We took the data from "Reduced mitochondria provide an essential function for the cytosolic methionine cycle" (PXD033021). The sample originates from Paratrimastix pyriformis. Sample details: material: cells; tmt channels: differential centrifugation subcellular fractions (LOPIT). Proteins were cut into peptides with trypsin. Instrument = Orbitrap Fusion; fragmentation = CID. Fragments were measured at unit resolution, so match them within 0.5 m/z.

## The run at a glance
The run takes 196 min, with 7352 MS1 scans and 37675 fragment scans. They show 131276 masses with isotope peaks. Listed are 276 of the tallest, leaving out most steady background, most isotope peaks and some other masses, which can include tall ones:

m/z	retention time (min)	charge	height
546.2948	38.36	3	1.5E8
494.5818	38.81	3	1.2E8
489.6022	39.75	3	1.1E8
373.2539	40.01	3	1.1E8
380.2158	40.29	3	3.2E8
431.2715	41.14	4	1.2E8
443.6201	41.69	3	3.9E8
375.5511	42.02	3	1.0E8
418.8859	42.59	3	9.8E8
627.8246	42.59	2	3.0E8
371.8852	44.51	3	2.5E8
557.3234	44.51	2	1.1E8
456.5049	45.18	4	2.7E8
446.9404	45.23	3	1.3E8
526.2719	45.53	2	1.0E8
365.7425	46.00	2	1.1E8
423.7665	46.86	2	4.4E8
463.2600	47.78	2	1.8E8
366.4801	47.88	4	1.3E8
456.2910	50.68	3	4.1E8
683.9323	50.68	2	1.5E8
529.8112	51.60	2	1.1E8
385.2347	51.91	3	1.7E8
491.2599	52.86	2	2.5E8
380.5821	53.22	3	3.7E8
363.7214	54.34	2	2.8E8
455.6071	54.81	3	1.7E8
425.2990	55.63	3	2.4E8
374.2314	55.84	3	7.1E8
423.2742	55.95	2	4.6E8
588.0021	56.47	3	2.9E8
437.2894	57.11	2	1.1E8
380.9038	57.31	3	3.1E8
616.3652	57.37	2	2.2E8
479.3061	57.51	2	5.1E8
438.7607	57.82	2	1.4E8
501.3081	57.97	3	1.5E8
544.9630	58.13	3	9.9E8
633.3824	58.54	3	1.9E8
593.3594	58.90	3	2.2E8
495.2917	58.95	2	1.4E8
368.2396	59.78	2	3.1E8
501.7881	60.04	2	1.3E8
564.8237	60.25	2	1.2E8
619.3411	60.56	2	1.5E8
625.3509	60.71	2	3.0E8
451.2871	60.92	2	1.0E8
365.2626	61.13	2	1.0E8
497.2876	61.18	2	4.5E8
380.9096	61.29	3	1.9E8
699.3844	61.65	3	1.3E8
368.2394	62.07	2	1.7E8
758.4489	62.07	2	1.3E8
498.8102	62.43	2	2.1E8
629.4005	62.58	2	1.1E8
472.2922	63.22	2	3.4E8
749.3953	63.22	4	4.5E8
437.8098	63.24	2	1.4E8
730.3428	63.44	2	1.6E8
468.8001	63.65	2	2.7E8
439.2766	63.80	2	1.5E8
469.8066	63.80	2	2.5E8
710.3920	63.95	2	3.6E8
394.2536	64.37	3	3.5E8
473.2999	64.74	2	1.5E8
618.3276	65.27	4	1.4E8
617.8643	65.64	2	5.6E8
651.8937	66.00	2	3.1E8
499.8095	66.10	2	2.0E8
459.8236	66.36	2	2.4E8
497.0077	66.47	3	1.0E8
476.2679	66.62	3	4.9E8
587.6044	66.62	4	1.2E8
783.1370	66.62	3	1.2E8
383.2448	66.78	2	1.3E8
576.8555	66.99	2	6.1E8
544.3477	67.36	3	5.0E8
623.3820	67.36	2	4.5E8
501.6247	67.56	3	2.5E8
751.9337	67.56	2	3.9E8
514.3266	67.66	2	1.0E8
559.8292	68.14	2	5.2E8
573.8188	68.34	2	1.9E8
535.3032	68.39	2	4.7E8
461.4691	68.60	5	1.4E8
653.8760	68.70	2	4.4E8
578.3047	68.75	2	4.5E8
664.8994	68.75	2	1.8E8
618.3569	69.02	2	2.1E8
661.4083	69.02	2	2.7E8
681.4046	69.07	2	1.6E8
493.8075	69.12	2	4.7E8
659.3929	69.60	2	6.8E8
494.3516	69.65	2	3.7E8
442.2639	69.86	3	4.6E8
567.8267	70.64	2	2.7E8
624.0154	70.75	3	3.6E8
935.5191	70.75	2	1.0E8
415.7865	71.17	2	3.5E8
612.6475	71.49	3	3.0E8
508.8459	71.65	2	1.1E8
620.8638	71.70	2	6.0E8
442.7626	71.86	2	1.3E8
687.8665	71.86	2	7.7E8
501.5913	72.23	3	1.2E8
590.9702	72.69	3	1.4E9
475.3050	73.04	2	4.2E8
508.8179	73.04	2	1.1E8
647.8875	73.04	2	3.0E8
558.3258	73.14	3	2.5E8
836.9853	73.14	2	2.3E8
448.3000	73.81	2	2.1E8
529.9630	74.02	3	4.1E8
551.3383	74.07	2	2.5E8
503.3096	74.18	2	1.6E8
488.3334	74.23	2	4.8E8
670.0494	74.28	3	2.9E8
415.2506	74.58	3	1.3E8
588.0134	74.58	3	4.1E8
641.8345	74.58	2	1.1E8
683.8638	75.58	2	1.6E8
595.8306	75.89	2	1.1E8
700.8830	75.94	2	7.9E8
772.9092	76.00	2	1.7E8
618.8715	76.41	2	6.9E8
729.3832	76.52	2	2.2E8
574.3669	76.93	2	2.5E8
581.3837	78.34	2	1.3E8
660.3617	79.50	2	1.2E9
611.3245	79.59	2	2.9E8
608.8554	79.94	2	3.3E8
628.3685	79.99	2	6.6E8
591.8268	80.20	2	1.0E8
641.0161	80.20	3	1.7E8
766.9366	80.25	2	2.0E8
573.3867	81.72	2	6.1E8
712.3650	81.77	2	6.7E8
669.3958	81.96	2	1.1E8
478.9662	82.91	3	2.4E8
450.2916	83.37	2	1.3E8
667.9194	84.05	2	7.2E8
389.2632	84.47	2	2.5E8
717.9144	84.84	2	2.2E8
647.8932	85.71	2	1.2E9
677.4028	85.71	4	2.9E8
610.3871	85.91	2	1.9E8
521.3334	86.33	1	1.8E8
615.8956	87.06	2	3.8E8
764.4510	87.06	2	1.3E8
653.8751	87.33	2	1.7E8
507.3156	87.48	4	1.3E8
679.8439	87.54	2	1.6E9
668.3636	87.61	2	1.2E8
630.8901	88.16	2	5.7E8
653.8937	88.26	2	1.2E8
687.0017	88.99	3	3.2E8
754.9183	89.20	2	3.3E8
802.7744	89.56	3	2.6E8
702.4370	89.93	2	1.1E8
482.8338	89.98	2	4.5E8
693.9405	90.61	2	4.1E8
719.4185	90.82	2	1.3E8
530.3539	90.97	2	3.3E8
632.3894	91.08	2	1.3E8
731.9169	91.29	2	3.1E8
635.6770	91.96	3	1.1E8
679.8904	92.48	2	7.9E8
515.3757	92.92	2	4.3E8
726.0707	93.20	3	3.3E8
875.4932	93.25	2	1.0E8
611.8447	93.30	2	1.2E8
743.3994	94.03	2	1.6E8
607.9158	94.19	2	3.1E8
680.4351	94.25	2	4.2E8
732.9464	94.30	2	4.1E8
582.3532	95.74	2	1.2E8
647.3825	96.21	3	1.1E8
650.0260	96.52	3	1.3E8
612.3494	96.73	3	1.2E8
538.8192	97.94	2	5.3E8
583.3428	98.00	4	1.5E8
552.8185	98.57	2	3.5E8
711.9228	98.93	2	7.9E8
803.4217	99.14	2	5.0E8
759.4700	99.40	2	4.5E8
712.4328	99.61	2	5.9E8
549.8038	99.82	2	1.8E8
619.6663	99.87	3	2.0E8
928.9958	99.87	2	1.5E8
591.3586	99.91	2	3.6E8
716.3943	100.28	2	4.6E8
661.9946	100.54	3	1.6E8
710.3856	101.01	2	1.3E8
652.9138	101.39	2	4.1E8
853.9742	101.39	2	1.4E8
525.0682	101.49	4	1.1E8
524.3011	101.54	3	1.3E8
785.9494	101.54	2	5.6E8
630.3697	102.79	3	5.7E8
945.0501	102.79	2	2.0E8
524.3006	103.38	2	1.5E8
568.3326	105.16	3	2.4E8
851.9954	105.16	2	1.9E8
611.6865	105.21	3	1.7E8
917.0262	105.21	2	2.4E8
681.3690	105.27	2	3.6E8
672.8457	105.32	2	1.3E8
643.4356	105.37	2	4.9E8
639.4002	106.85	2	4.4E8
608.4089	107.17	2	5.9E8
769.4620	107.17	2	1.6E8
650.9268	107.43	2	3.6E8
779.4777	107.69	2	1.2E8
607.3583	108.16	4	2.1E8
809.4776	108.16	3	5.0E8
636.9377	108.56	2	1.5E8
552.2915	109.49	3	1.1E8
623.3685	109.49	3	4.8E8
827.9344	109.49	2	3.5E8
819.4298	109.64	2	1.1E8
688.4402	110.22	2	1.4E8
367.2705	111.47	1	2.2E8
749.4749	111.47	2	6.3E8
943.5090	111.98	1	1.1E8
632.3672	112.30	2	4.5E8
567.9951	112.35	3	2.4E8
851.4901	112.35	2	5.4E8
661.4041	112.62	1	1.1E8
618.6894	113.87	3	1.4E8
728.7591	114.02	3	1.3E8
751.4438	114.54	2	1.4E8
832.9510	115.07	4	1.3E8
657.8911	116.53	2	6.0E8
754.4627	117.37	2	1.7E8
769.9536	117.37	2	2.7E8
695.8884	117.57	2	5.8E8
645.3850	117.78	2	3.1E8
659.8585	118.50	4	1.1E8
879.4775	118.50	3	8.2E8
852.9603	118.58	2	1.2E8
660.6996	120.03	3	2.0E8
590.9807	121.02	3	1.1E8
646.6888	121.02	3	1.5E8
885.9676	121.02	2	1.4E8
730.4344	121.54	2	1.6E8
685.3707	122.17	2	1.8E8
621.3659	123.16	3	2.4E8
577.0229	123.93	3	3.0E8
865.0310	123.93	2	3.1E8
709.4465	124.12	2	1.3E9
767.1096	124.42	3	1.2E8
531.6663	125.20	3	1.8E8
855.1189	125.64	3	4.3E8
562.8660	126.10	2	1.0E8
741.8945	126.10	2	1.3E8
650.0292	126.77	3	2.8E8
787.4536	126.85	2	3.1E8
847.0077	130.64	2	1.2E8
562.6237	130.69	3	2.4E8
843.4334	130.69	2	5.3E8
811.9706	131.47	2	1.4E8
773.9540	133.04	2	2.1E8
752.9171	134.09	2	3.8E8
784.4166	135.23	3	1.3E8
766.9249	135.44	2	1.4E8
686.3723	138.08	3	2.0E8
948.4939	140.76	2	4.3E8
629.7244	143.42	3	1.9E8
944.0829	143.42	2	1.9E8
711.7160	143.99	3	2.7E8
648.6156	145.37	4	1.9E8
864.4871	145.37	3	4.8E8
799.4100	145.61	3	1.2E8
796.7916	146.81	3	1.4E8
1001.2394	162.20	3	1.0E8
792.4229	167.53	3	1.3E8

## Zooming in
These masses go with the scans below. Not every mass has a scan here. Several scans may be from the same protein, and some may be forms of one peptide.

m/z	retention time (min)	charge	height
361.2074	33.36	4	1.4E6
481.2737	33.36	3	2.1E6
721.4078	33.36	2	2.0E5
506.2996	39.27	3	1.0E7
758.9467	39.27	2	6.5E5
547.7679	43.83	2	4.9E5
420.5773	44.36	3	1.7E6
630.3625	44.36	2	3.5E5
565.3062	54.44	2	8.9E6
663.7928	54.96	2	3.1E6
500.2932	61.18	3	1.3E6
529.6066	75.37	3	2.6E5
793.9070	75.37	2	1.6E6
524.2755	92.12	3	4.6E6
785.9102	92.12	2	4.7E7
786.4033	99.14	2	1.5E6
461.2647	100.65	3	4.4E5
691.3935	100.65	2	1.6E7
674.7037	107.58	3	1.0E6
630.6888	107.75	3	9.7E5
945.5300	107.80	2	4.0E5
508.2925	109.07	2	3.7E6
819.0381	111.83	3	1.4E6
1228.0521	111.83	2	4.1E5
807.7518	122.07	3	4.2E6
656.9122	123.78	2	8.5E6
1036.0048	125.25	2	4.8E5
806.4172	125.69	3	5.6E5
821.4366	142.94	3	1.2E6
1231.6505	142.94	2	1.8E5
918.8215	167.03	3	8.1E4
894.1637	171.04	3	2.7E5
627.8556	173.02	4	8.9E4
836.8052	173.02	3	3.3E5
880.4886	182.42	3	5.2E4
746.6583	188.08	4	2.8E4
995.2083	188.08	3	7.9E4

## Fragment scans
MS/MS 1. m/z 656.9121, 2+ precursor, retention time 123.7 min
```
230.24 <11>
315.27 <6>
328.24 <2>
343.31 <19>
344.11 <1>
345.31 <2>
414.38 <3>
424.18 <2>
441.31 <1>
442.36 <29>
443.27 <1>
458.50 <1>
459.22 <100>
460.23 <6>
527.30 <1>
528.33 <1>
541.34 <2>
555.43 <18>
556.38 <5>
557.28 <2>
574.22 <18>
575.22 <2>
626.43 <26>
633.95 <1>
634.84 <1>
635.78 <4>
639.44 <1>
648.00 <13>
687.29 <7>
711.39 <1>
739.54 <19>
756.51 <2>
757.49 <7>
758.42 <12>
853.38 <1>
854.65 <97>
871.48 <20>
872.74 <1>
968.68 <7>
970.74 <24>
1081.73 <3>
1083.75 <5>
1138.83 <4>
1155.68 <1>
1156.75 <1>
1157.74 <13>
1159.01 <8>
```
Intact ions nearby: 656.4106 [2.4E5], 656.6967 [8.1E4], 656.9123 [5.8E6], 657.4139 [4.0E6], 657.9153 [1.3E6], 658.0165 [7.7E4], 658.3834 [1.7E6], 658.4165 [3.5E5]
Matches:
- (tmt)-LVLALN(deam)NLGR, probability 80%
- (tmt)-LVLALNN(deam)LGR, probability 20%
Peak identities under the best match:
- y3 +LGR, 345.31
- y4 +N, 459.22
- y5 +N(deam), 574.22
- y6 +L, 687.29
- y7 +A, 758.42
- y8 +L, 871.48
- y9 +V, 970.74
- b1 +(tmt)-L, 343.31
- b2 +V, 442.36
- b3 +L, 555.43
- b4 +A, 626.43
- b5 +L, 739.54
- b6 +N(deam), 854.65
- b7 +N, 968.68
- b8 +L, 1081.73
- b9 +G, 1138.83
- a1, 315.27
- a2, 414.38
- parent-H2O++, 648.00
- b2 13C, 443.27
- y4 13C, 460.23
- y5 13C, 575.22

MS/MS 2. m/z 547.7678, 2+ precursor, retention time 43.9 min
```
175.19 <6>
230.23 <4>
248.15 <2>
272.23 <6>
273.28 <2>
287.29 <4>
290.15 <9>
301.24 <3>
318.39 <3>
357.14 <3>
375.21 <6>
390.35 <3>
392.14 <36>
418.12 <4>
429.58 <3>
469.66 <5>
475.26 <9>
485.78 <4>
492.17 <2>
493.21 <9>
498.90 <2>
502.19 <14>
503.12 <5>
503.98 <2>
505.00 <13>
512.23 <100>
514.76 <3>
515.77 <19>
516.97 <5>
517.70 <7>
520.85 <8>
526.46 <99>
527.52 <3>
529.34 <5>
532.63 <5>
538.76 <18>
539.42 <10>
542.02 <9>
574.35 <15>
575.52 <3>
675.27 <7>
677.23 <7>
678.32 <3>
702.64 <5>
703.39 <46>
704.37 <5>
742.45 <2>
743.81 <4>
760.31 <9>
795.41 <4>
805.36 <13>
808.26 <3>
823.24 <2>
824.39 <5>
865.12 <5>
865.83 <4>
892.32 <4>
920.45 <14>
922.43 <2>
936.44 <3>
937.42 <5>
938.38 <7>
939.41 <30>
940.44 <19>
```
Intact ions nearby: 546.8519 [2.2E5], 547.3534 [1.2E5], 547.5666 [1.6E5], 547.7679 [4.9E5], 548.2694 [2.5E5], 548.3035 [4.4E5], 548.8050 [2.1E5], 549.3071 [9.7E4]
Matches:
- (tmt)-GMGVEGC(cam)R, probability 99%
Peak identities:
- y1 +R, 175.19
- y3 +GC(cam), 392.14
- y6 +GVE, 677.23
- y7 +M, 808.26
- b1 +(tmt)-G, 287.29
- b3 +MG, 475.26
- b4 +V, 574.35
- b5 +E, 703.39
- b6 +G, 760.31
- b7 +C(cam), 920.45
- y3-NH3, 375.21
- b6-H2O, 742.45
- parent-H2O++, 538.76
- b4 13C, 575.52
- y6 13C, 678.32
- b5 13C, 704.37

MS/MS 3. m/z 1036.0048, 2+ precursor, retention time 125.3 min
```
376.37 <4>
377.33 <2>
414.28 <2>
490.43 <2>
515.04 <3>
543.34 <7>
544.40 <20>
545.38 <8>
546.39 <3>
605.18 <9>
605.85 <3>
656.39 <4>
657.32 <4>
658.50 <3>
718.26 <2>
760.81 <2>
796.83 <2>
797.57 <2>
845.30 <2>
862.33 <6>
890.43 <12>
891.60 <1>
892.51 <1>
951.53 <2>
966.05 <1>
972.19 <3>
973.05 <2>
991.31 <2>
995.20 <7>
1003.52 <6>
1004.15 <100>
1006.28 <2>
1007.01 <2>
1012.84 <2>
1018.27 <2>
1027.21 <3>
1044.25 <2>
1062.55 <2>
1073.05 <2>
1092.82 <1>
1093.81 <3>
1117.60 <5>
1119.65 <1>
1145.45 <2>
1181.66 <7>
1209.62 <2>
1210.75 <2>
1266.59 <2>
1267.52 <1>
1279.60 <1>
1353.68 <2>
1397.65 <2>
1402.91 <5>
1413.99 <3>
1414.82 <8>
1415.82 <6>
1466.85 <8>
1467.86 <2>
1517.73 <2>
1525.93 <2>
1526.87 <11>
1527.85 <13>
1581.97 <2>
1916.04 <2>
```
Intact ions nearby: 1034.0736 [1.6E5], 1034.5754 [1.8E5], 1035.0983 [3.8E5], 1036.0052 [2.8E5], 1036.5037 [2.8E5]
Matches:
- (tmt)-FLDLGDTAM(ox)PNEFAER, probability 99%
Peak identities:
- y7, 862.33
- y12, 1353.68
- y13 +L, 1466.85
- b3 +(tmt)-FLD, 605.18
- b6 +LGD, 890.43
- b6 13C, 891.60
- y13 13C, 1467.86

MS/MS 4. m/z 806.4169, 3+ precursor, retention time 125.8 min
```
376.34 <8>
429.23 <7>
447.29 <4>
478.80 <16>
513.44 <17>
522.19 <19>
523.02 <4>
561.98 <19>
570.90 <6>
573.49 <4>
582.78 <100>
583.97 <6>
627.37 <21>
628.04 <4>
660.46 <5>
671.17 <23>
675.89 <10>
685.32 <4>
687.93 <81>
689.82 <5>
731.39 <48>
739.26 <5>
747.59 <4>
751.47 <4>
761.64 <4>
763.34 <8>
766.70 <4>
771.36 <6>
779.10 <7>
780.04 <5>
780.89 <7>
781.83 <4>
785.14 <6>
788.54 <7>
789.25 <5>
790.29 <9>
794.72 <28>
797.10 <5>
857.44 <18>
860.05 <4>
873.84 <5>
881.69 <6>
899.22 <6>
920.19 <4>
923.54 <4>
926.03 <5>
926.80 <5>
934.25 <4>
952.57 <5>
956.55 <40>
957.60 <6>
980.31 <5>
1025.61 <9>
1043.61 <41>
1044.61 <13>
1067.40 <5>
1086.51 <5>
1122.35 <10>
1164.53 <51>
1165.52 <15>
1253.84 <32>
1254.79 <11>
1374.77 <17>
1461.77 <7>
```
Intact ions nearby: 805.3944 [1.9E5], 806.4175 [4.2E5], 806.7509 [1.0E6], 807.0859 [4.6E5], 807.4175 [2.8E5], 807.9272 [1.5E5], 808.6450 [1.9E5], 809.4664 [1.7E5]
Matches:
- (tmt)-QLTVWVSPLPSGC(cam)SSDEVAR, probability 99%
Peak identities:
- y7, 763.34
- y9 +GC(cam), 980.31
- y10 +S, 1067.40
- y11 +P, 1164.53
- y11++, 582.78
- y13 +PL, 1374.77
- y13++, 687.93
- y14 +S, 1461.77
- y14++, 731.39
- y15++ +V, 780.89
- y16++ +W, 873.84
- b5, 857.44
- b6 +V, 956.55
- b6++, 478.80
- b7 +S, 1043.61
- b9 +PL, 1253.84
- b9++, 627.37
- b10++ +P, 675.89
- b18++, 1086.51
- b19++ +A, 1122.35
- b7-H2O, 1025.61
- b6 13C, 957.60
- b7 13C, 1044.61
- y11 13C, 1165.52
- b9 13C, 1254.79

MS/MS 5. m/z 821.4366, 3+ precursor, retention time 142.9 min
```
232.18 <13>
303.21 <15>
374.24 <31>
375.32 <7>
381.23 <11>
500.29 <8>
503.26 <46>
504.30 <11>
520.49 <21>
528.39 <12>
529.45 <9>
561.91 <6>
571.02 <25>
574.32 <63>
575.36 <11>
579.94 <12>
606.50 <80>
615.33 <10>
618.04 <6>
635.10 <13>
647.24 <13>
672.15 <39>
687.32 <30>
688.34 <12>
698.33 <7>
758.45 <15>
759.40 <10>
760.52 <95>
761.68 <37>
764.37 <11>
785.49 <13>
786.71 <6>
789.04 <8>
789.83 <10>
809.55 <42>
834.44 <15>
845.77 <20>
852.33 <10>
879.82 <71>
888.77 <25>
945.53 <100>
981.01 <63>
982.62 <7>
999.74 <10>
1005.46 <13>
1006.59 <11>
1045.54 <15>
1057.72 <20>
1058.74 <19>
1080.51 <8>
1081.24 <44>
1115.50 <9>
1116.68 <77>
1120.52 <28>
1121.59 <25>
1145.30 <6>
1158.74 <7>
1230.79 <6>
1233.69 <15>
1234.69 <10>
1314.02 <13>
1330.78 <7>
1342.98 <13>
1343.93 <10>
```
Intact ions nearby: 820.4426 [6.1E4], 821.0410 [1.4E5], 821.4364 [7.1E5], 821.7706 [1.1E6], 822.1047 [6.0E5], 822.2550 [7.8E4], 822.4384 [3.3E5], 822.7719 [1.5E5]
Matches:
- (tmt)-NVGFIPTVTAIDC(cam)SAIAEAAGR, probability 99%
Peak identities:
- y2 +GR, 232.18
- y3 +A, 303.21
- y4 +A, 374.24
- y5 +E, 503.26
- y6 +A, 574.32
- y7 +I, 687.32
- y8 +A, 758.45
- y10 +C(cam)S, 1005.46
- y11 +D, 1120.52
- y12 +I, 1233.69
- b3 +(tmt)-NVG, 500.29
- b5 +FI, 760.52
- b8 +PTV, 1057.72
- b9 +T, 1158.74
- b11++ +AI, 672.15
- b13++ +DC(cam), 809.55
- b15++ +SA, 888.77
- b17++ +IA, 981.01
- b18++ +E, 1045.54
- b19++ +A, 1080.51
- b15-H2O++, 879.82
- y4 13C, 375.32
- y5 13C, 504.30
- y6 13C, 575.36
- y7 13C, 688.34
- y8 13C, 759.40
- b5 13C, 761.68
- y11 13C, 1121.59
- y12 13C, 1234.69

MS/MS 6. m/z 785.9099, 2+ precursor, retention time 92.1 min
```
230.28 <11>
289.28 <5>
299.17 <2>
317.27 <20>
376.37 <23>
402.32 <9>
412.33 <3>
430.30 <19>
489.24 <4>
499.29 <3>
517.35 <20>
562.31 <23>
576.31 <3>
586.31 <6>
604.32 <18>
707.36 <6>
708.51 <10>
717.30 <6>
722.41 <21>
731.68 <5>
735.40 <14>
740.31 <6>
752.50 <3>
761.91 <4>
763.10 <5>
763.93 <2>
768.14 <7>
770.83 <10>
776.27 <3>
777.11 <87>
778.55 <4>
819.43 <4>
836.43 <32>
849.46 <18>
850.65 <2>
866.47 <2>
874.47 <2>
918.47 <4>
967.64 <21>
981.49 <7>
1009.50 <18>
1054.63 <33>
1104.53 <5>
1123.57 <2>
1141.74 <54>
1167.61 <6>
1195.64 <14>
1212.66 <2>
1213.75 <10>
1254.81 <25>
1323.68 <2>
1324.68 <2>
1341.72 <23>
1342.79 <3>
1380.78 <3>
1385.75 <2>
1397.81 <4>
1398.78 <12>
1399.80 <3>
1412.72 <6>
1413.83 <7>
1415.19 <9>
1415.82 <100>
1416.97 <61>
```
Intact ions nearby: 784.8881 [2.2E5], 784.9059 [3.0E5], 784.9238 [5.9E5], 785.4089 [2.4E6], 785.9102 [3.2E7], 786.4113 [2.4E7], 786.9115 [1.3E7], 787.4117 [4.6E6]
Matches:
- (tmt)-SLSSMNC(cam)WK(tmt), probability 99%
Peak identities:
- y1 +K(tmt), 376.37
- y2 +W, 562.31
- y3 +C(cam), 722.41
- y4 +N, 836.43
- y5 +M, 967.64
- y6 +S, 1054.63
- y7 +S, 1141.74
- y8 +L, 1254.81
- b1 +(tmt)-S, 317.27
- b2 +L, 430.30
- b3 +S, 517.35
- b4 +S, 604.32
- b5 +M, 735.40
- b6 +N, 849.46
- b7 +C(cam), 1009.50
- b8 +W, 1195.64
- y4-NH3, 819.43
- y7-H2O, 1123.57
- b2-H2O, 412.33
- b3-H2O, 499.29
- b4-H2O, 586.31
- b5-H2O, 717.30
- a1, 289.28
- a2, 402.32
- a3, 489.24
- a4, 576.31
- a5, 707.36
- a7, 981.49
- a8, 1167.61
- parent-H2O++, 777.11
- b6 13C, 850.65

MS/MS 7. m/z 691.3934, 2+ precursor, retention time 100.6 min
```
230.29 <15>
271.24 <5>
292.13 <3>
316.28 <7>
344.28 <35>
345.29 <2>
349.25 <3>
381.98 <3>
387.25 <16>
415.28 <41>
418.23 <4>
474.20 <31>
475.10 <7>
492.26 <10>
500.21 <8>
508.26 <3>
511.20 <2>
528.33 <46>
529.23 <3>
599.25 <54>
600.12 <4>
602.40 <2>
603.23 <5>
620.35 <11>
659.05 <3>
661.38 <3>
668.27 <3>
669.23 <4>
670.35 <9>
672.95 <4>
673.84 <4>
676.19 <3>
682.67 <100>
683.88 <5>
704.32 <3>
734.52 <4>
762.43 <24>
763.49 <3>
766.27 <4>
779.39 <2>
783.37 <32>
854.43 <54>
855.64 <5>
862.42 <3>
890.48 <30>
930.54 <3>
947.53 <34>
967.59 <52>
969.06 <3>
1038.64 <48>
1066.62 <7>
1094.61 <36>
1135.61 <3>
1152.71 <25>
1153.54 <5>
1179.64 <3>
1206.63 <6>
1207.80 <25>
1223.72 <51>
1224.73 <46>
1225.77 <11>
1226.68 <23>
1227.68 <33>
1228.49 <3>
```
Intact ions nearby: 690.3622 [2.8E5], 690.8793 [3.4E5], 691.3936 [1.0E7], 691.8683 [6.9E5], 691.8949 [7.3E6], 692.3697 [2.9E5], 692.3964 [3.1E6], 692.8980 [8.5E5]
Matches:
- (tmt)-NALAYQGFLR, probability 99%
Peak identities:
- y4, 492.26
- y5 +Q, 620.35
- y6 +Y, 783.37
- y7 +A, 854.43
- y8 +L, 967.59
- y9 +A, 1038.64
- b1 +(tmt)-N, 344.28
- b2 +A, 415.28
- b3 +L, 528.33
- b4 +A, 599.25
- b5 +Y, 762.43
- b6 +Q, 890.48
- b7 +G, 947.53
- b8 +F, 1094.61
- b9 +L, 1207.80
- y2-NH3, 271.24
- y3-NH3, 418.23
- y4-H2O, 474.20
- y5-H2O, 602.40
- y5-NH3, 603.23
- b7-NH3, 930.54
- a1, 316.28
- a2, 387.25
- a3, 500.21
- a5, 734.52
- a8, 1066.62
- a9, 1179.64
- parent-H2O++, 682.67
- y4-H2O 13C, 475.10
- b3 13C, 529.23
- b4 13C, 600.12
- b5 13C, 763.49

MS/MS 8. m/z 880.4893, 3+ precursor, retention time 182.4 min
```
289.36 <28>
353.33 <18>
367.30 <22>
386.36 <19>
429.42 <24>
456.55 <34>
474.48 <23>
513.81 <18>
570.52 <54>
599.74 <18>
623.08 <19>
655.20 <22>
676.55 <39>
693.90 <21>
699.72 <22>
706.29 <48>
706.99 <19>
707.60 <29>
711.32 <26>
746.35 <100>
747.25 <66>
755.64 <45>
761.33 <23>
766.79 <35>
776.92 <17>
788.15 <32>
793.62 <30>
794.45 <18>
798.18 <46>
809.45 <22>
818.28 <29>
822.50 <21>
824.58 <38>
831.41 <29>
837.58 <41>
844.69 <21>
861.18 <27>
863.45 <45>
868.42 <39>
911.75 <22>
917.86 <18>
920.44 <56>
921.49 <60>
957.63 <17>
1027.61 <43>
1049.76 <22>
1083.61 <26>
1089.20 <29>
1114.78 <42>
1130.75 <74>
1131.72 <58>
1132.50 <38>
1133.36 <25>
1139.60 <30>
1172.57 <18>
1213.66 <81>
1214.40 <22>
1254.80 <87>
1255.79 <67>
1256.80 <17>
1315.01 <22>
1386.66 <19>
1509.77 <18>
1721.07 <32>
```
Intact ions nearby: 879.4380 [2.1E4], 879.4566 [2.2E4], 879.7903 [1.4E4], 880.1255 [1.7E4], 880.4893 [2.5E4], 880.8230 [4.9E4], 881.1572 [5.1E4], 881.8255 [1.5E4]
Matches:
- (tmt)-GVDPSLLDLDPSAPLPPALQAQPV, probability 90%
Peak identities:
- y6, 655.20
- y9 +PPA, 920.44
- y11 +PL, 1130.75
- b2 +(tmt)-GV, 386.36
- b7, 911.75
- b8++ +D, 513.81
- b9 +L, 1139.60
- b10 +D, 1254.80
- b13 +PSA, 1509.77
- b13++, 755.64
- b17++, 957.63
- b19++ +AL, 1049.76
- b22++ +QAQ, 1213.66
- b13-H2O++, 746.35
- y11 13C, 1131.72
- b10 13C, 1255.79

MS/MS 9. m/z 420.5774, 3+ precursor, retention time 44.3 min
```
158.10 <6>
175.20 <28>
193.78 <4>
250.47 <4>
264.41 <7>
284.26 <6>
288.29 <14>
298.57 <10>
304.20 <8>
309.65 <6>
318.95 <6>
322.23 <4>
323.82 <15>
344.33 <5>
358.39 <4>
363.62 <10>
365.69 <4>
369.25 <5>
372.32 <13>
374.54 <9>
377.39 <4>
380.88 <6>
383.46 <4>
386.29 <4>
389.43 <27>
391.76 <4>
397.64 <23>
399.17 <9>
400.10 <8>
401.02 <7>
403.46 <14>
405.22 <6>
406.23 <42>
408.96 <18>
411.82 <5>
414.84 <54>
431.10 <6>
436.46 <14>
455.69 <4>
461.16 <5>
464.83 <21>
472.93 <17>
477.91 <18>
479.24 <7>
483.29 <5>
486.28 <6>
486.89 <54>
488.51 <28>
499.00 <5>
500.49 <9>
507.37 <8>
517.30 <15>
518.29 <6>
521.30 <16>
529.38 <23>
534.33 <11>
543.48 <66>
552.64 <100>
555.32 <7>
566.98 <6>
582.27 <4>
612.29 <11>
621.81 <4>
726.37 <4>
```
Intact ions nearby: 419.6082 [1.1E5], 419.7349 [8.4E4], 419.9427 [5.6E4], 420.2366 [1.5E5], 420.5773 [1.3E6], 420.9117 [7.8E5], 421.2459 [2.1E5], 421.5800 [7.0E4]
Matches:
- (tmt)-RWGNQTLR, probability 99%
Peak identities:
- y1 +R, 175.20
- y2 +L, 288.29
- y3 +T, 389.43
- y4 +Q, 517.30
- b1 +(tmt)-R, 386.29
- b5++, 436.46
- b6++ +T, 486.89
- b7++ +L, 543.48
- b6-H2O++, 477.91
- b7-H2O++, 534.33
- a1, 358.39
- b4++ or y3-NH3, 372.32
- parent-H2O+++, 414.84
- y4 13C, 518.29

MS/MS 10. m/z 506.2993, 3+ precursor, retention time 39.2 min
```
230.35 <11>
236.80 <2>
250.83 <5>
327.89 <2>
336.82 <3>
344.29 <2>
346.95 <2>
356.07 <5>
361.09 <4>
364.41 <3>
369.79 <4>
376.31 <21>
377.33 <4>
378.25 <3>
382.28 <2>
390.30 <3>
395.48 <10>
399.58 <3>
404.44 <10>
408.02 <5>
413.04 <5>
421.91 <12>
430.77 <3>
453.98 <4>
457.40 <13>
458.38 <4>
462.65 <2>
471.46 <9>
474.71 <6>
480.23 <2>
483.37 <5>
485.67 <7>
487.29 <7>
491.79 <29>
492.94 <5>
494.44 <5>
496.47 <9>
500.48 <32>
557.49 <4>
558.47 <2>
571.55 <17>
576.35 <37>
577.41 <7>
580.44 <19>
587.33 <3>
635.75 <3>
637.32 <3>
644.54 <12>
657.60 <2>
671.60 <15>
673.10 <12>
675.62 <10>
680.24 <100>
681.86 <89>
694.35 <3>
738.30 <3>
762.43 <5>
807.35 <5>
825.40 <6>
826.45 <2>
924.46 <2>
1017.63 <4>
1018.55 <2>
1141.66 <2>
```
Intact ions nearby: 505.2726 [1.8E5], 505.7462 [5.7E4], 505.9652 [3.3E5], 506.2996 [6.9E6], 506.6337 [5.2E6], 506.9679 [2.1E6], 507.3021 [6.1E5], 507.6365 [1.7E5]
Matches:
- (tmt)-NRPGTSVAEK(tmt), probability 99%
Peak identities:
- y1 +K(tmt), 376.31
- y3 +AE, 576.35
- y4 +V, 675.62
- y5 +S, 762.43
- y8 +PGT, 1017.63
- y9++ +R, 587.33
- b1 +(tmt)-N, 344.29
- b2++ +R, 250.83
- b6++, 421.91
- b7++ +V, 471.46
- b9 +AE, 1141.66
- b9++, 571.55
- b2-NH3, 483.37
- b3-NH3, 580.44
- y1 13C, 377.33
- y3 13C, 577.41
- y8 13C, 1018.55

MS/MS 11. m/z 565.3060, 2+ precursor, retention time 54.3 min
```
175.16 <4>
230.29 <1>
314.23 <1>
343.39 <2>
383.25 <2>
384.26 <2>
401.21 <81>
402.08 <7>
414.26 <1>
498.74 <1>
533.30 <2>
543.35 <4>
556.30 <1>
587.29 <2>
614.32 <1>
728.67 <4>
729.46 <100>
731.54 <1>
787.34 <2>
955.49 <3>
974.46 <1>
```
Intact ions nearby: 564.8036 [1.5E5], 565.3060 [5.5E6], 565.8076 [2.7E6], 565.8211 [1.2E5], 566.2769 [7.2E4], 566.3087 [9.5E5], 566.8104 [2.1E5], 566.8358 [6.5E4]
Matches:
- (tmt)-LAEADPER, probability 99%
Peak identities:
- y1 +R, 175.16
- y3 +PE, 401.21
- y5 +AD, 587.29
- b1 +(tmt)-L, 343.39
- b2 +A, 414.26
- b3 +E, 543.35
- b4 +A, 614.32
- b5 +D, 729.46
- b7 +PE, 955.49
- y3-H2O, 383.25
- y3-NH3, 384.26
- y3 13C, 402.08

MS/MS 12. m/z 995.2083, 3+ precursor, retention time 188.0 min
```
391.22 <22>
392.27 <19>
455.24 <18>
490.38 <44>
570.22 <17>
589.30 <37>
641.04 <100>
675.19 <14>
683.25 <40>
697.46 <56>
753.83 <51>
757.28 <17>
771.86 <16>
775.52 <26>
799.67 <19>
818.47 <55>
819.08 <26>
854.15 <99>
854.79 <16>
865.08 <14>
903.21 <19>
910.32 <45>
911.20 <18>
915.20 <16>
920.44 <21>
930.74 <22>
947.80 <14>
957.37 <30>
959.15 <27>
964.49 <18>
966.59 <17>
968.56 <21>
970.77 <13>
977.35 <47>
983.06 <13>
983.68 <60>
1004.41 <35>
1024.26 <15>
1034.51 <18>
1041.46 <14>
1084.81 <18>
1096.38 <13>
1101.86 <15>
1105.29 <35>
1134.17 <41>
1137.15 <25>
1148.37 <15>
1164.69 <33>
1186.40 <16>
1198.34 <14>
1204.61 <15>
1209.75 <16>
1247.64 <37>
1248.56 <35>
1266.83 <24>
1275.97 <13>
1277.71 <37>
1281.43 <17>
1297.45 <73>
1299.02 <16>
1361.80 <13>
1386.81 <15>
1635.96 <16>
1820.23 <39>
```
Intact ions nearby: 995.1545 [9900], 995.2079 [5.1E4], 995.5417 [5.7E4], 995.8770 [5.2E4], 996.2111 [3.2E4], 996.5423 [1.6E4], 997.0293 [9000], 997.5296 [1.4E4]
Matches:
- (tmt)-LNLIAQAGAQALIEAIC(cam)TQGEVVESR, probability 90%
Peak identities:
- y3 +ESR, 391.22
- y4 +V, 490.38
- y5 +V, 589.30
- y7 +GE, 775.52
- y9 +TQ, 1004.41
- y10 +C(cam), 1164.69
- y11 +I, 1277.71
- y12++ +A, 675.19
- b10, 1209.75
- b11++ +A, 641.04
- b13++ +LI, 753.83
- b14 +E, 1635.96
- b14++, 818.47
- b15++ +A, 854.15
- b16 +I, 1820.23
- b18++ +C(cam)T, 1041.46
- b19++ +Q, 1105.29
- b21++ +GE, 1198.34
- b22++ +V, 1247.64
- b23++ +V, 1297.45
- b24++ +E, 1361.80
- b19-H2O++, 1096.38

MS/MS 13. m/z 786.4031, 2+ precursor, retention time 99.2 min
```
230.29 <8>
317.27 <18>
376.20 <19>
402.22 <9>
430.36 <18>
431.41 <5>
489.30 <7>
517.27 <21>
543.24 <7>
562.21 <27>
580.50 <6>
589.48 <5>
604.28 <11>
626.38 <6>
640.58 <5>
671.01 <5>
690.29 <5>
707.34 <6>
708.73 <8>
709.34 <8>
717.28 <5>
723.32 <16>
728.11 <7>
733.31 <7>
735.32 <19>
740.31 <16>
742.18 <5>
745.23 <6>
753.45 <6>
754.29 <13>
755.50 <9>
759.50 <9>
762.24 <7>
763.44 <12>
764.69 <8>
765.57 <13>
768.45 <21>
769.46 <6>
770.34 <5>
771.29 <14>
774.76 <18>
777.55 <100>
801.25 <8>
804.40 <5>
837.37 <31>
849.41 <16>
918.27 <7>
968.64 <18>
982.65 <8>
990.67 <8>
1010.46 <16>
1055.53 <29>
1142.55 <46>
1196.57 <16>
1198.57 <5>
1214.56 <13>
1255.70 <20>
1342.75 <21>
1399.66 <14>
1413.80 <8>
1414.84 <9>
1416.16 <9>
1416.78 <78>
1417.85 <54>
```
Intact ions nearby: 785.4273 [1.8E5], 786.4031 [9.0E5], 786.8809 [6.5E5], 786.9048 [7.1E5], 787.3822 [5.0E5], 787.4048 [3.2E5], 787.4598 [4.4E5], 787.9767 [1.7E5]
Compared with scan 6, this peptide measures about 0.99 Da heavier. Shared peaks include scan 6's b1, b2, b3, b4, b5, y1 and y2.
Matches:
- (tmt)-SLSSMN(deam)C(cam)WK(tmt), probability 90%
Peak identities:
- y1 +K(tmt), 376.20
- y2 +W, 562.21
- y4 +N(deam)C(cam), 837.37
- y5 +M, 968.64
- y6 +S, 1055.53
- y7 +S, 1142.55
- y8 +L, 1255.70
- b1 +(tmt)-S, 317.27
- b2 +L, 430.36
- b3 +S, 517.27
- b4 +S, 604.28
- b5 +M, 735.32
- b7 +N(deam)C(cam), 1010.46
- b8 +W, 1196.57
- b5-H2O, 717.28
- a2, 402.22
- a3, 489.30
- a5, 707.34
- parent-H2O++, 777.55
- b2 13C, 431.41

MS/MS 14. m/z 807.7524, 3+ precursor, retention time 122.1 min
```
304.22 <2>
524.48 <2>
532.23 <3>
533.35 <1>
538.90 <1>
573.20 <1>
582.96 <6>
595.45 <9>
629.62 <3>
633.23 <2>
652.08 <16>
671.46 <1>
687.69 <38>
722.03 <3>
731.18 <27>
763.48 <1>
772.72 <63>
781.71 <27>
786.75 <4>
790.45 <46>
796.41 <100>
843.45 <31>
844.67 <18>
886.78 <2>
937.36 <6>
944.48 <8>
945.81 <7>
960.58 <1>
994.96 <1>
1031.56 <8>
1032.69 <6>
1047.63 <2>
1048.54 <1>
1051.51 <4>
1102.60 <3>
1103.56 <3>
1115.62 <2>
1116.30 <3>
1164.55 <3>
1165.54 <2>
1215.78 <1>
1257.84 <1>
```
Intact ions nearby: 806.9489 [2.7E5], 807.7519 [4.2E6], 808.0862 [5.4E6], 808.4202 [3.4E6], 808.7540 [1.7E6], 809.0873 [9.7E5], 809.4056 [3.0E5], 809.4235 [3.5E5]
Matches:
- (tmt)-QLTVW(kyn)VSPLPSGC(cam)SSDEVAR, probability 40%
Peak identities:
- y11, 1164.55
- y11++, 582.96
- y13++ +PL, 687.69
- y14++ +S, 731.18
- b5-H2O, 843.45
- y11 13C, 1165.54

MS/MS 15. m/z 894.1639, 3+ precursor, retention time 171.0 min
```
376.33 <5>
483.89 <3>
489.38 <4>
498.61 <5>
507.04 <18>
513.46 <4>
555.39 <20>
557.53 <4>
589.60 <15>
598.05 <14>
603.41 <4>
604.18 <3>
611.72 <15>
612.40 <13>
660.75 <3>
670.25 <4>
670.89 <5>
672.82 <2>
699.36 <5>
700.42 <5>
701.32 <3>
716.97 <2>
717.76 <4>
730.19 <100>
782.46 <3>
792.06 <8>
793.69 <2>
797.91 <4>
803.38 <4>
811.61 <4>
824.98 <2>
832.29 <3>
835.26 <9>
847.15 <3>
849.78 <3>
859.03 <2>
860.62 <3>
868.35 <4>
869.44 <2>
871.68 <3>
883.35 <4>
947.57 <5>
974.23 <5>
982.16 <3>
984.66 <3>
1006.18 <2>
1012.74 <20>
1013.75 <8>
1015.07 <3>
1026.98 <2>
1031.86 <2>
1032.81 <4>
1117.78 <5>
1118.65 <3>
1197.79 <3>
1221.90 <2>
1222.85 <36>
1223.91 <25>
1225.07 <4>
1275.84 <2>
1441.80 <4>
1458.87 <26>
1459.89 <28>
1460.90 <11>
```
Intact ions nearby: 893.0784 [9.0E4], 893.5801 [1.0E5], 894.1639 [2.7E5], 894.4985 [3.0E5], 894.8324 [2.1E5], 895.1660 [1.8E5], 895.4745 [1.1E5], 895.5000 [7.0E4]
Matches:
- (tmt)-TLLLNNNPIPN(deam)EGIMVVC(cam)GLLR, probability 80%
Peak identities:
- y8, 947.57
- y10 +GI, 1117.78
- y13 +PN(deam)E, 1458.87
- y13++, 730.19
- y15++ +PI, 835.26
- y18++ +NNN, 1006.18
- b3 +(tmt)-TLL, 557.53
- b7, 1012.74
- b7++, 507.04
- b8++ +P, 555.39
- b9 +I, 1222.85
- y13-NH3, 1441.80
- b7 13C, 1013.75
- y10 13C, 1118.65
- b9 13C, 1223.91
- y13 13C, 1459.89

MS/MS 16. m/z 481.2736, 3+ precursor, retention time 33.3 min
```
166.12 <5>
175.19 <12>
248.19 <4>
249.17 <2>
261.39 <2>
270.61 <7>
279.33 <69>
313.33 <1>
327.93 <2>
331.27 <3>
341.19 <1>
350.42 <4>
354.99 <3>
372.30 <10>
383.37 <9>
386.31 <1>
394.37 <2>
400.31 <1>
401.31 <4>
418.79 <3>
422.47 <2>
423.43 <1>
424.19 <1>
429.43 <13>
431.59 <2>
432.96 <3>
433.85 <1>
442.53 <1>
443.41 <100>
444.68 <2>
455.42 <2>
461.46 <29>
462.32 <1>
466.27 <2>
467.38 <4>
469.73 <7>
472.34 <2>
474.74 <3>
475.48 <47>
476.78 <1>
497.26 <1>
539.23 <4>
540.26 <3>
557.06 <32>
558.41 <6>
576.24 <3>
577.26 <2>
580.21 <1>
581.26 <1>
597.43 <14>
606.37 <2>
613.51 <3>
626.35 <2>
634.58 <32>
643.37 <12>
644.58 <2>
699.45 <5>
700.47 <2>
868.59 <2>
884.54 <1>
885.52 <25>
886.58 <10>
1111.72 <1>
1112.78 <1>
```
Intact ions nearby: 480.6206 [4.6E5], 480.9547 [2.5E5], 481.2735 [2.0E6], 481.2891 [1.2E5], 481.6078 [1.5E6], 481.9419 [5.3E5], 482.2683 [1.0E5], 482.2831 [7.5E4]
Matches:
- (tmt)-RLAEADPERR, probability 98%
Peak identities:
- y1 +R, 175.19
- y2 +R, 331.27
- y2++, 166.12
- y4++ +PE, 279.33
- y6++ +AD, 372.30
- y8++ +AE, 472.34
- b4, 699.45
- b4++, 350.42
- b6 +AD, 885.52
- b6++, 443.41
- b9++ +PER, 634.58
- y4-H2O, 539.23
- parent-H2O+++, 475.48
- b4 13C, 700.47
- b6 13C, 886.58

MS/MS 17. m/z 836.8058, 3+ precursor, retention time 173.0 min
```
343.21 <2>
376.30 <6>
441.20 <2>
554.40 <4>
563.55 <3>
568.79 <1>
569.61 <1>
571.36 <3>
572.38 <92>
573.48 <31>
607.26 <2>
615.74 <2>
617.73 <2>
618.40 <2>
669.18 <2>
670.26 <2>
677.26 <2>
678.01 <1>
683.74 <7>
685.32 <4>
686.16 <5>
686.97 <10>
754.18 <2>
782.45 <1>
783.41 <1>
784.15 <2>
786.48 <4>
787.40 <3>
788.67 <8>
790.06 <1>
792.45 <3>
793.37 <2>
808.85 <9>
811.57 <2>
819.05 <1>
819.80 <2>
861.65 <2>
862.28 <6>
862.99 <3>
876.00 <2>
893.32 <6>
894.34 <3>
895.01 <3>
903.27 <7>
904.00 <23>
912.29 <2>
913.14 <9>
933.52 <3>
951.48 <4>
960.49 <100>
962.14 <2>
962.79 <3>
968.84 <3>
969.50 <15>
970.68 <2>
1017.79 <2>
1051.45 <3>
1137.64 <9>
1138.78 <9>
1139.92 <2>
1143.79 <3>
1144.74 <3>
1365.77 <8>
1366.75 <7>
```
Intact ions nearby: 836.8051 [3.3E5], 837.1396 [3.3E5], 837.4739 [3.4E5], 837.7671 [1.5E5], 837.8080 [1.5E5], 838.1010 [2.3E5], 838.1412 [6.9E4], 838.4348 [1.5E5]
Matches:
- (tmt)-ETFGQTPFPMPLFTLPVK(tmt), probability 99%
Peak identities:
- y1 +K(tmt), 376.30
- y3 +PV, 572.38
- y4 +L, 685.32
- y5 +T, 786.48
- y6 +F, 933.52
- y8 +PL, 1143.79
- y12++, 808.85
- y15++ +GQT, 951.48
- b3 +(tmt)-ETF, 607.26
- b5 +GQ, 792.45
- b6 +T, 893.32
- b8 +PF, 1137.64
- b9++ +P, 617.73
- b10 +M, 1365.77
- b12++ +PL, 788.67
- b15++ +FTL, 969.50
- y3-H2O, 554.40
- b15-H2O++, 960.49
- y3 13C, 573.48
- b5 13C, 793.37
- b6 13C, 894.34
- y8 13C, 1144.74
- b10 13C, 1366.75

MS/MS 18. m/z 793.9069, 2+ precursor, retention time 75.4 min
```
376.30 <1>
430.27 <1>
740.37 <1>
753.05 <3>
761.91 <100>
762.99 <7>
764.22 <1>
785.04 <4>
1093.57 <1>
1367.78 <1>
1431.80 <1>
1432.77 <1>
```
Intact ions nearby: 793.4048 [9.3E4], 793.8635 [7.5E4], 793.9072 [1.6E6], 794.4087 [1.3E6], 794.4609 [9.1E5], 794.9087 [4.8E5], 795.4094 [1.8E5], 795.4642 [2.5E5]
Matches:
- (tmt)-SLSSM(ox)NC(cam)WK(tmt), probability 90%
Peak identities:
- y1 +K(tmt), 376.30
- b2 +(tmt)-SL, 430.27
- parent-H2O++, 785.04

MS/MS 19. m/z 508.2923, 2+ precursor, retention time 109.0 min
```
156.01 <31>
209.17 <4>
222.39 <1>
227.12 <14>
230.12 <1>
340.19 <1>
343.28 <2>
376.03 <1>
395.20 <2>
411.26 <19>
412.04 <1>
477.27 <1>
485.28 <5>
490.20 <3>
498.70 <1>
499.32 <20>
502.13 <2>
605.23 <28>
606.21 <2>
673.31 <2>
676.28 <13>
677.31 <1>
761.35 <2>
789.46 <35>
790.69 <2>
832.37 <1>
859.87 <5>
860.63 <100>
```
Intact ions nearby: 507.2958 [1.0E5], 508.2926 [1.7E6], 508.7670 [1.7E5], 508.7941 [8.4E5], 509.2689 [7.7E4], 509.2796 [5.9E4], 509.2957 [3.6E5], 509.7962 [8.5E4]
Matches:
- (tmt)-LFDALAH, probability 99%
Peak identities:
- y1 +H, 156.01
- y2 +A, 227.12
- y3 +L, 340.19
- y4 +A, 411.26
- b1 +(tmt)-L, 343.28
- b2 +F, 490.20
- b3 +D, 605.23
- b4 +A, 676.28
- b5 +L, 789.46
- b6 +A, 860.63
- y2-H2O, 209.17
- a5, 761.35
- parent-H2O++, 499.32
- b3 13C, 606.21
- b4 13C, 677.31

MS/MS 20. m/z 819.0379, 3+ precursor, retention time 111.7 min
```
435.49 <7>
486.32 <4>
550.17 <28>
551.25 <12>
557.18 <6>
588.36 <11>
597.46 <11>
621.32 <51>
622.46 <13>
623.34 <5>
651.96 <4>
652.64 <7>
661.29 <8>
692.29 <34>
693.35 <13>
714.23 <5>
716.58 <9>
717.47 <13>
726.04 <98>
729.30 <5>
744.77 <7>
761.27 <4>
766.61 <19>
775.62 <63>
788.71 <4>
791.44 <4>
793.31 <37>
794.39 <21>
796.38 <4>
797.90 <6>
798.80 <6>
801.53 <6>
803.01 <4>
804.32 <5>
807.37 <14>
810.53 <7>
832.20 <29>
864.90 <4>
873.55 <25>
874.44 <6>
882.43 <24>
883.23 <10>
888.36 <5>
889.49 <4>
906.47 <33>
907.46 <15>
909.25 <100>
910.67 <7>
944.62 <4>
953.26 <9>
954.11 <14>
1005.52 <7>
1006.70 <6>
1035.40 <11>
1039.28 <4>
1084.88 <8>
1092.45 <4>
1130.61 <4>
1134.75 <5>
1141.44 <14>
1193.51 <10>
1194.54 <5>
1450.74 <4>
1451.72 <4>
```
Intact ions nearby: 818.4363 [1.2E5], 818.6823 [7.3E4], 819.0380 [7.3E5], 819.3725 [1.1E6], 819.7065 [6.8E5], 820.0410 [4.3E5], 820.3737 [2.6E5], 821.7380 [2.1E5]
Matches:
- (tmt)-SEDDDDEGTQEVLTAADM(ox)LR, probability 99%
Peak identities:
- y4, 550.17
- y5 +A, 621.32
- y6 +A, 692.29
- y7 +T, 793.31
- y8 +L, 906.47
- b5, 791.44
- b7 +DE, 1035.40
- b8 +G, 1092.45
- b9 +T, 1193.51
- b9++, 597.46
- b10++ +Q, 661.29
- b11++ +E, 726.04
- b13++ +VL, 832.20
- b14++ +T, 882.43
- b16++ +AA, 953.26
- b18++ +DM(ox), 1084.88
- b19++ +L, 1141.44
- b6-H2O, 888.36
- b14-H2O++, 873.55
- b15-H2O++, 909.25
- y14-H2O++ or b12-H2O++, 766.61
- y14++ or b12++, 775.62
- y4 13C, 551.25
- y5 13C, 622.46
- y6 13C, 693.35
- y7 13C, 794.39
- y8 13C, 907.46
- b9 13C, 1194.54

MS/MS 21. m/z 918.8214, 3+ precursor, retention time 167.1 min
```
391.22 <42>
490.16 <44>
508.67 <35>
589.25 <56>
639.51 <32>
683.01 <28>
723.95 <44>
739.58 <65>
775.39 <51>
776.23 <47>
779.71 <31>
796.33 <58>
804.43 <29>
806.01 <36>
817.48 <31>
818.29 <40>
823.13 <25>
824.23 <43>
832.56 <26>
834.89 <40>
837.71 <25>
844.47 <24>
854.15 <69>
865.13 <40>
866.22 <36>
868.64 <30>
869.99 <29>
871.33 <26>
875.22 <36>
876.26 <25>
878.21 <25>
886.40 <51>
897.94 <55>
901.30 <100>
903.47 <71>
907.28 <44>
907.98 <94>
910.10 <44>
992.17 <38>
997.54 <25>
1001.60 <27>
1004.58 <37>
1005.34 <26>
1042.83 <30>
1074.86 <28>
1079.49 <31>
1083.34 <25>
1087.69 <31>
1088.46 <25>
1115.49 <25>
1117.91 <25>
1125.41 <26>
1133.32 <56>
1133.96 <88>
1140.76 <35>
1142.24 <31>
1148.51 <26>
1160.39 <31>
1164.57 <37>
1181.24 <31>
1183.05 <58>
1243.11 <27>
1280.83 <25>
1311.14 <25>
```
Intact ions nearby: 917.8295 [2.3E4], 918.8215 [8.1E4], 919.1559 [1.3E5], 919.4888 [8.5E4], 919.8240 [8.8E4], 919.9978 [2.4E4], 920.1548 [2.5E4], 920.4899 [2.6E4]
Against scan 12, the neutral mass is about 229.16 Da lighter. Recurring here: scan 12's y3, y4, y5, y7, y9 and y10. Shifted by that mass, divided by the ion's charge: scan 12's b22++ to 1133.32, b23++ to 1183.05.
Matches:
- LNLIAQAGAQALIEAIC(cam)TQGEVVESR, probability 90%
Peak identities:
- y3 +ESR, 391.22
- y4 +V, 490.16
- y5 +V, 589.25
- y7 +GE, 775.39
- y8 +Q, 903.47
- y9 +T, 1004.58
- y10 +C(cam), 1164.57
- y21++, 1115.49
- b22++, 1133.32
- b23++ +V, 1183.05
- b13++ or y11++, 639.51
- y13++ or b15++, 739.58
- b16++ or y14++, 796.33

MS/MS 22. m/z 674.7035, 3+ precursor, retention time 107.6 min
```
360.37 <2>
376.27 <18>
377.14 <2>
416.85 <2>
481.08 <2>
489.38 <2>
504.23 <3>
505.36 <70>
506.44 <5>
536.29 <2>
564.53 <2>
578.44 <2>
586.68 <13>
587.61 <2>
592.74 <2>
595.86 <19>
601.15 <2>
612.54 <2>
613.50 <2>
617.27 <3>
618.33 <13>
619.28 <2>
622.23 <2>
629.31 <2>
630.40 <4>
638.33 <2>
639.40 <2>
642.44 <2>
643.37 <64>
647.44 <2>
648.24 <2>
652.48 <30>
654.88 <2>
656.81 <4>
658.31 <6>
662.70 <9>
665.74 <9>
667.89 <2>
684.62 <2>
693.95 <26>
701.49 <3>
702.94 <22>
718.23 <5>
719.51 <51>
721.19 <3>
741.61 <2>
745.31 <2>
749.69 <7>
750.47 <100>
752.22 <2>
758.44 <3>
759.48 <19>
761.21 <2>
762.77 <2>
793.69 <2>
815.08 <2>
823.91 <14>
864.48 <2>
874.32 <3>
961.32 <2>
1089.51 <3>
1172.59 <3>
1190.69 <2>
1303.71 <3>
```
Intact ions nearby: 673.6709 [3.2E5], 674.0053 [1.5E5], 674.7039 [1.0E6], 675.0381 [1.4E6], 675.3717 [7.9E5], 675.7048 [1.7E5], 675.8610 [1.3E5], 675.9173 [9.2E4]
Matches:
- (tmt)-MN(deam)GNNLSQTITIEK(tmt), probability 80%
- (tmt)-MNGN(deam)NLSQTITIEK(tmt), probability 10%
Peak identities under the best match:
- y1 +K(tmt), 376.27
- y2 +E, 505.36
- y3 +I, 618.33
- y4 +T, 719.51
- y4++, 360.37
- y5++ +I, 416.85
- b6, 874.32
- b8 +SQ, 1089.51
- b9 +T, 1190.69
- b9++, 595.86
- b10 +I, 1303.71
- b10++, 652.48
- b11++ +T, 702.94
- b12++ +I, 759.48
- b13++ +E, 823.91
- y4-H2O, 701.49
- b4-H2O, 629.31
- b4-NH3, 630.40
- b8-H2O++, 536.29
- b9-H2O, 1172.59
- b9-H2O++, 586.68
- b10-H2O++, 643.37
- b11-H2O++, 693.95
- b12-H2O++, 750.47
- y1 13C, 377.14
- y2 13C, 506.44
- y3 13C, 619.28

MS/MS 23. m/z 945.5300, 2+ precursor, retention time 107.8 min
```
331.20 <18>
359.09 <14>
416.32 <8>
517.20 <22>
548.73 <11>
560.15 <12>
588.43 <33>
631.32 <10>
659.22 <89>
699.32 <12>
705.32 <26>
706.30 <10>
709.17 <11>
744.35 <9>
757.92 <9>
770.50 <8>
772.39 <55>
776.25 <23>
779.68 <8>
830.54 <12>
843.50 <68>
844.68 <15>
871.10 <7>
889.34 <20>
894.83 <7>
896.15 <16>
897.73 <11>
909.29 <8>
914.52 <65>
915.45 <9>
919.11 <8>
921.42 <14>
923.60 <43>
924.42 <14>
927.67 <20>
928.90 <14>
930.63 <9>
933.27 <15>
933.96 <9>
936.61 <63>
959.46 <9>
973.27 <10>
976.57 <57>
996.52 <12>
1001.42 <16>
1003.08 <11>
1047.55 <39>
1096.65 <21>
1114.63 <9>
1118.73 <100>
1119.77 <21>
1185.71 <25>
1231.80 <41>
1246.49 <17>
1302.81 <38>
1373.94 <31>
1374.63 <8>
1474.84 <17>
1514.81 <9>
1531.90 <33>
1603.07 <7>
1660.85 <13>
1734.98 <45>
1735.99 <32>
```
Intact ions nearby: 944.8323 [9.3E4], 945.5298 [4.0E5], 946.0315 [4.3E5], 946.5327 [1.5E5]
Matches:
- (tmt)-EGTAAIAASLATNTTLR, probability 99%
Peak identities:
- y6, 705.32
- y7 +A, 776.25
- y8 +L, 889.34
- y9 +S, 976.57
- y10 +A, 1047.55
- y11 +A, 1118.73
- y12 +I, 1231.80
- y13 +A, 1302.81
- y14 +A, 1373.94
- y15 +T, 1474.84
- y16 +G, 1531.90
- b1 +(tmt)-E, 359.09
- b2 +G, 416.32
- b3 +T, 517.20
- b4 +A, 588.43
- b5 +A, 659.22
- b6 +I, 772.39
- b7 +A, 843.50
- b8 +A, 914.52
- b9 +S, 1001.42
- b10 +L, 1114.63
- b11 +A, 1185.71
- b15, 1603.07
- y9-NH3, 959.46
- y16-NH3, 1514.81
- b10-H2O, 1096.65
- a1, 331.20
- a5, 631.32
- a6, 744.35
- y11++ or a4, 560.15
- parent-H2O++, 936.61
- y6 13C, 706.30
- b7 13C, 844.68
- b8 13C, 915.45
- y11 13C, 1119.77

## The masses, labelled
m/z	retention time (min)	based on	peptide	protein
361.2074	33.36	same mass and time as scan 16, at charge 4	(tmt)-RLAEADPERR	Ubiquitinconjugating enzyme subfamily protein (A0ABQ8UK41)
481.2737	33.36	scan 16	(tmt)-RLAEADPERR	Ubiquitinconjugating enzyme subfamily protein (A0ABQ8UK41)
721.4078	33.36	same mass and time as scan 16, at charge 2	(tmt)-RLAEADPERR	Ubiquitinconjugating enzyme subfamily protein (A0ABQ8UK41)
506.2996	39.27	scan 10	(tmt)-NRPGTSVAEK(tmt)	Etoposide-induced protein 2.4-domain-containing protein (A0ABQ8UPA2)
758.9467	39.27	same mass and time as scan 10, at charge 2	(tmt)-NRPGTSVAEK(tmt)	Etoposide-induced protein 2.4-domain-containing protein (A0ABQ8UPA2)
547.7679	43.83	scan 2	(tmt)-GMGVEGC(cam)R	Ubiquitinconjugating enzyme subfamily protein (A0ABQ8UK41)
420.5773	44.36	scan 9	(tmt)-RWGNQTLR	Ubiquitinconjugating enzyme subfamily protein (A0ABQ8UK41)
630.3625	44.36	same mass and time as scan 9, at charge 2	(tmt)-RWGNQTLR	Ubiquitinconjugating enzyme subfamily protein (A0ABQ8UK41)
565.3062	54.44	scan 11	(tmt)-LAEADPER	Ubiquitinconjugating enzyme subfamily protein (A0ABQ8UK41)
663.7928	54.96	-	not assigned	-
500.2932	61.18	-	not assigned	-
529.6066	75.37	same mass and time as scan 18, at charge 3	(tmt)-SLSSM(ox)NC(cam)WK(tmt)	Ubiquitinconjugating enzyme subfamily protein (A0ABQ8UK41)
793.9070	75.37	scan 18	(tmt)-SLSSM(ox)NC(cam)WK(tmt)	Ubiquitinconjugating enzyme subfamily protein (A0ABQ8UK41)
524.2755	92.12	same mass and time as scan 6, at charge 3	(tmt)-SLSSMNC(cam)WK(tmt)	Ubiquitinconjugating enzyme subfamily protein (A0ABQ8UK41)
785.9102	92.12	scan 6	(tmt)-SLSSMNC(cam)WK(tmt)	Ubiquitinconjugating enzyme subfamily protein (A0ABQ8UK41)
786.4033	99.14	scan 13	(tmt)-SLSSMN(deam)C(cam)WK(tmt)	Ubiquitinconjugating enzyme subfamily protein (A0ABQ8UK41)
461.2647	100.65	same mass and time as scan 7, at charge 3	(tmt)-NALAYQGFLR	Etoposide-induced protein 2.4-domain-containing protein (A0ABQ8UPA2)
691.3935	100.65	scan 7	(tmt)-NALAYQGFLR	Etoposide-induced protein 2.4-domain-containing protein (A0ABQ8UPA2)
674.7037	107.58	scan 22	(tmt)-MN(deam)GNNLSQTITIEK(tmt) (site uncertain)	Ubiquitinconjugating enzyme subfamily protein (A0ABQ8UK41)
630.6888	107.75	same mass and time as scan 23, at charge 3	(tmt)-EGTAAIAASLATNTTLR	Ubiquitinconjugating enzyme subfamily protein (A0ABQ8UK41)
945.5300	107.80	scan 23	(tmt)-EGTAAIAASLATNTTLR	Ubiquitinconjugating enzyme subfamily protein (A0ABQ8UK41)
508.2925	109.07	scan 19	(tmt)-LFDALAH	Ubiquitinconjugating enzyme subfamily protein (A0ABQ8UK41)
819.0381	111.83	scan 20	(tmt)-SEDDDDEGTQEVLTAADM(ox)LR	Ubiquitinconjugating enzyme subfamily protein (A0ABQ8UK41)
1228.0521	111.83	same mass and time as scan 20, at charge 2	(tmt)-SEDDDDEGTQEVLTAADM(ox)LR	Ubiquitinconjugating enzyme subfamily protein (A0ABQ8UK41)
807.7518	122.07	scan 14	(tmt)-QLTVW(kyn)VSPLPSGC(cam)SSDEVAR (only a guess)	Ubiquitinconjugating enzyme subfamily protein (A0ABQ8UK41), if the peptide is right
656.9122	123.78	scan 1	(tmt)-LVLALN(deam)NLGR (site uncertain)	Ubiquitinconjugating enzyme subfamily protein (A0ABQ8UK41)
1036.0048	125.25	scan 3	(tmt)-FLDLGDTAM(ox)PNEFAER	Ubiquitinconjugating enzyme subfamily protein (A0ABQ8UK41)
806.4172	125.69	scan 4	(tmt)-QLTVWVSPLPSGC(cam)SSDEVAR	Ubiquitinconjugating enzyme subfamily protein (A0ABQ8UK41)
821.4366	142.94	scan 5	(tmt)-NVGFIPTVTAIDC(cam)SAIAEAAGR	Ubiquitinconjugating enzyme subfamily protein (A0ABQ8UK41)
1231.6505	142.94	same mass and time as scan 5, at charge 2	(tmt)-NVGFIPTVTAIDC(cam)SAIAEAAGR	Ubiquitinconjugating enzyme subfamily protein (A0ABQ8UK41)
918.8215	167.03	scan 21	LNLIAQAGAQALIEAIC(cam)TQGEVVESR	Ubiquitinconjugating enzyme subfamily protein (A0ABQ8UK41)
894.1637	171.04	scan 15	(tmt)-TLLLNNNPIPN(deam)EGIMVVC(cam)GLLR (uncertain)	Ubiquitinconjugating enzyme subfamily protein (A0ABQ8UK41), if the peptide is right
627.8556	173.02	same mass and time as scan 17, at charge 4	(tmt)-ETFGQTPFPMPLFTLPVK(tmt)	Etoposide-induced protein 2.4-domain-containing protein (A0ABQ8UPA2)
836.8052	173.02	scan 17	(tmt)-ETFGQTPFPMPLFTLPVK(tmt)	Etoposide-induced protein 2.4-domain-containing protein (A0ABQ8UPA2)
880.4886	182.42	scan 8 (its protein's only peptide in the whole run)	(tmt)-GVDPSLLDLDPSAPLPPALQAQPV	Uncharacterized protein (A0ABQ8UVR6) (rests on one peptide)
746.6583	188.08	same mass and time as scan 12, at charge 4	(tmt)-LNLIAQAGAQALIEAIC(cam)TQGEVVESR	Ubiquitinconjugating enzyme subfamily protein (A0ABQ8UK41)
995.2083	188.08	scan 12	(tmt)-LNLIAQAGAQALIEAIC(cam)TQGEVVESR	Ubiquitinconjugating enzyme subfamily protein (A0ABQ8UK41)

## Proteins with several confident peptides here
- Scans 1, 2, 3, 4, 5, 6, 9, 11, 12, 13, 16, 18, 19, 20, 21, 22 and 23: 14 peptides of Ubiquitinconjugating enzyme subfamily protein (PAPYR_6789, A0ABQ8UK41). These scans cover residues 905-926, 947-955, 964-970, 976-991, 1038-1051, 1058-1077, 1118-1144, 1180-1187, 1234-1259, 1292-1299 and 1334-1363 of its 1479 residues. Scans 14 and 15 may belong here too.
- Scans 7, 10 and 17: 3 peptides of Etoposide-induced protein 2.4-domain-containing protein (PAPYR_3829, A0ABQ8UPA2). These scans cover residues 17-26, 196-205 and 272-289 of its 308 residues.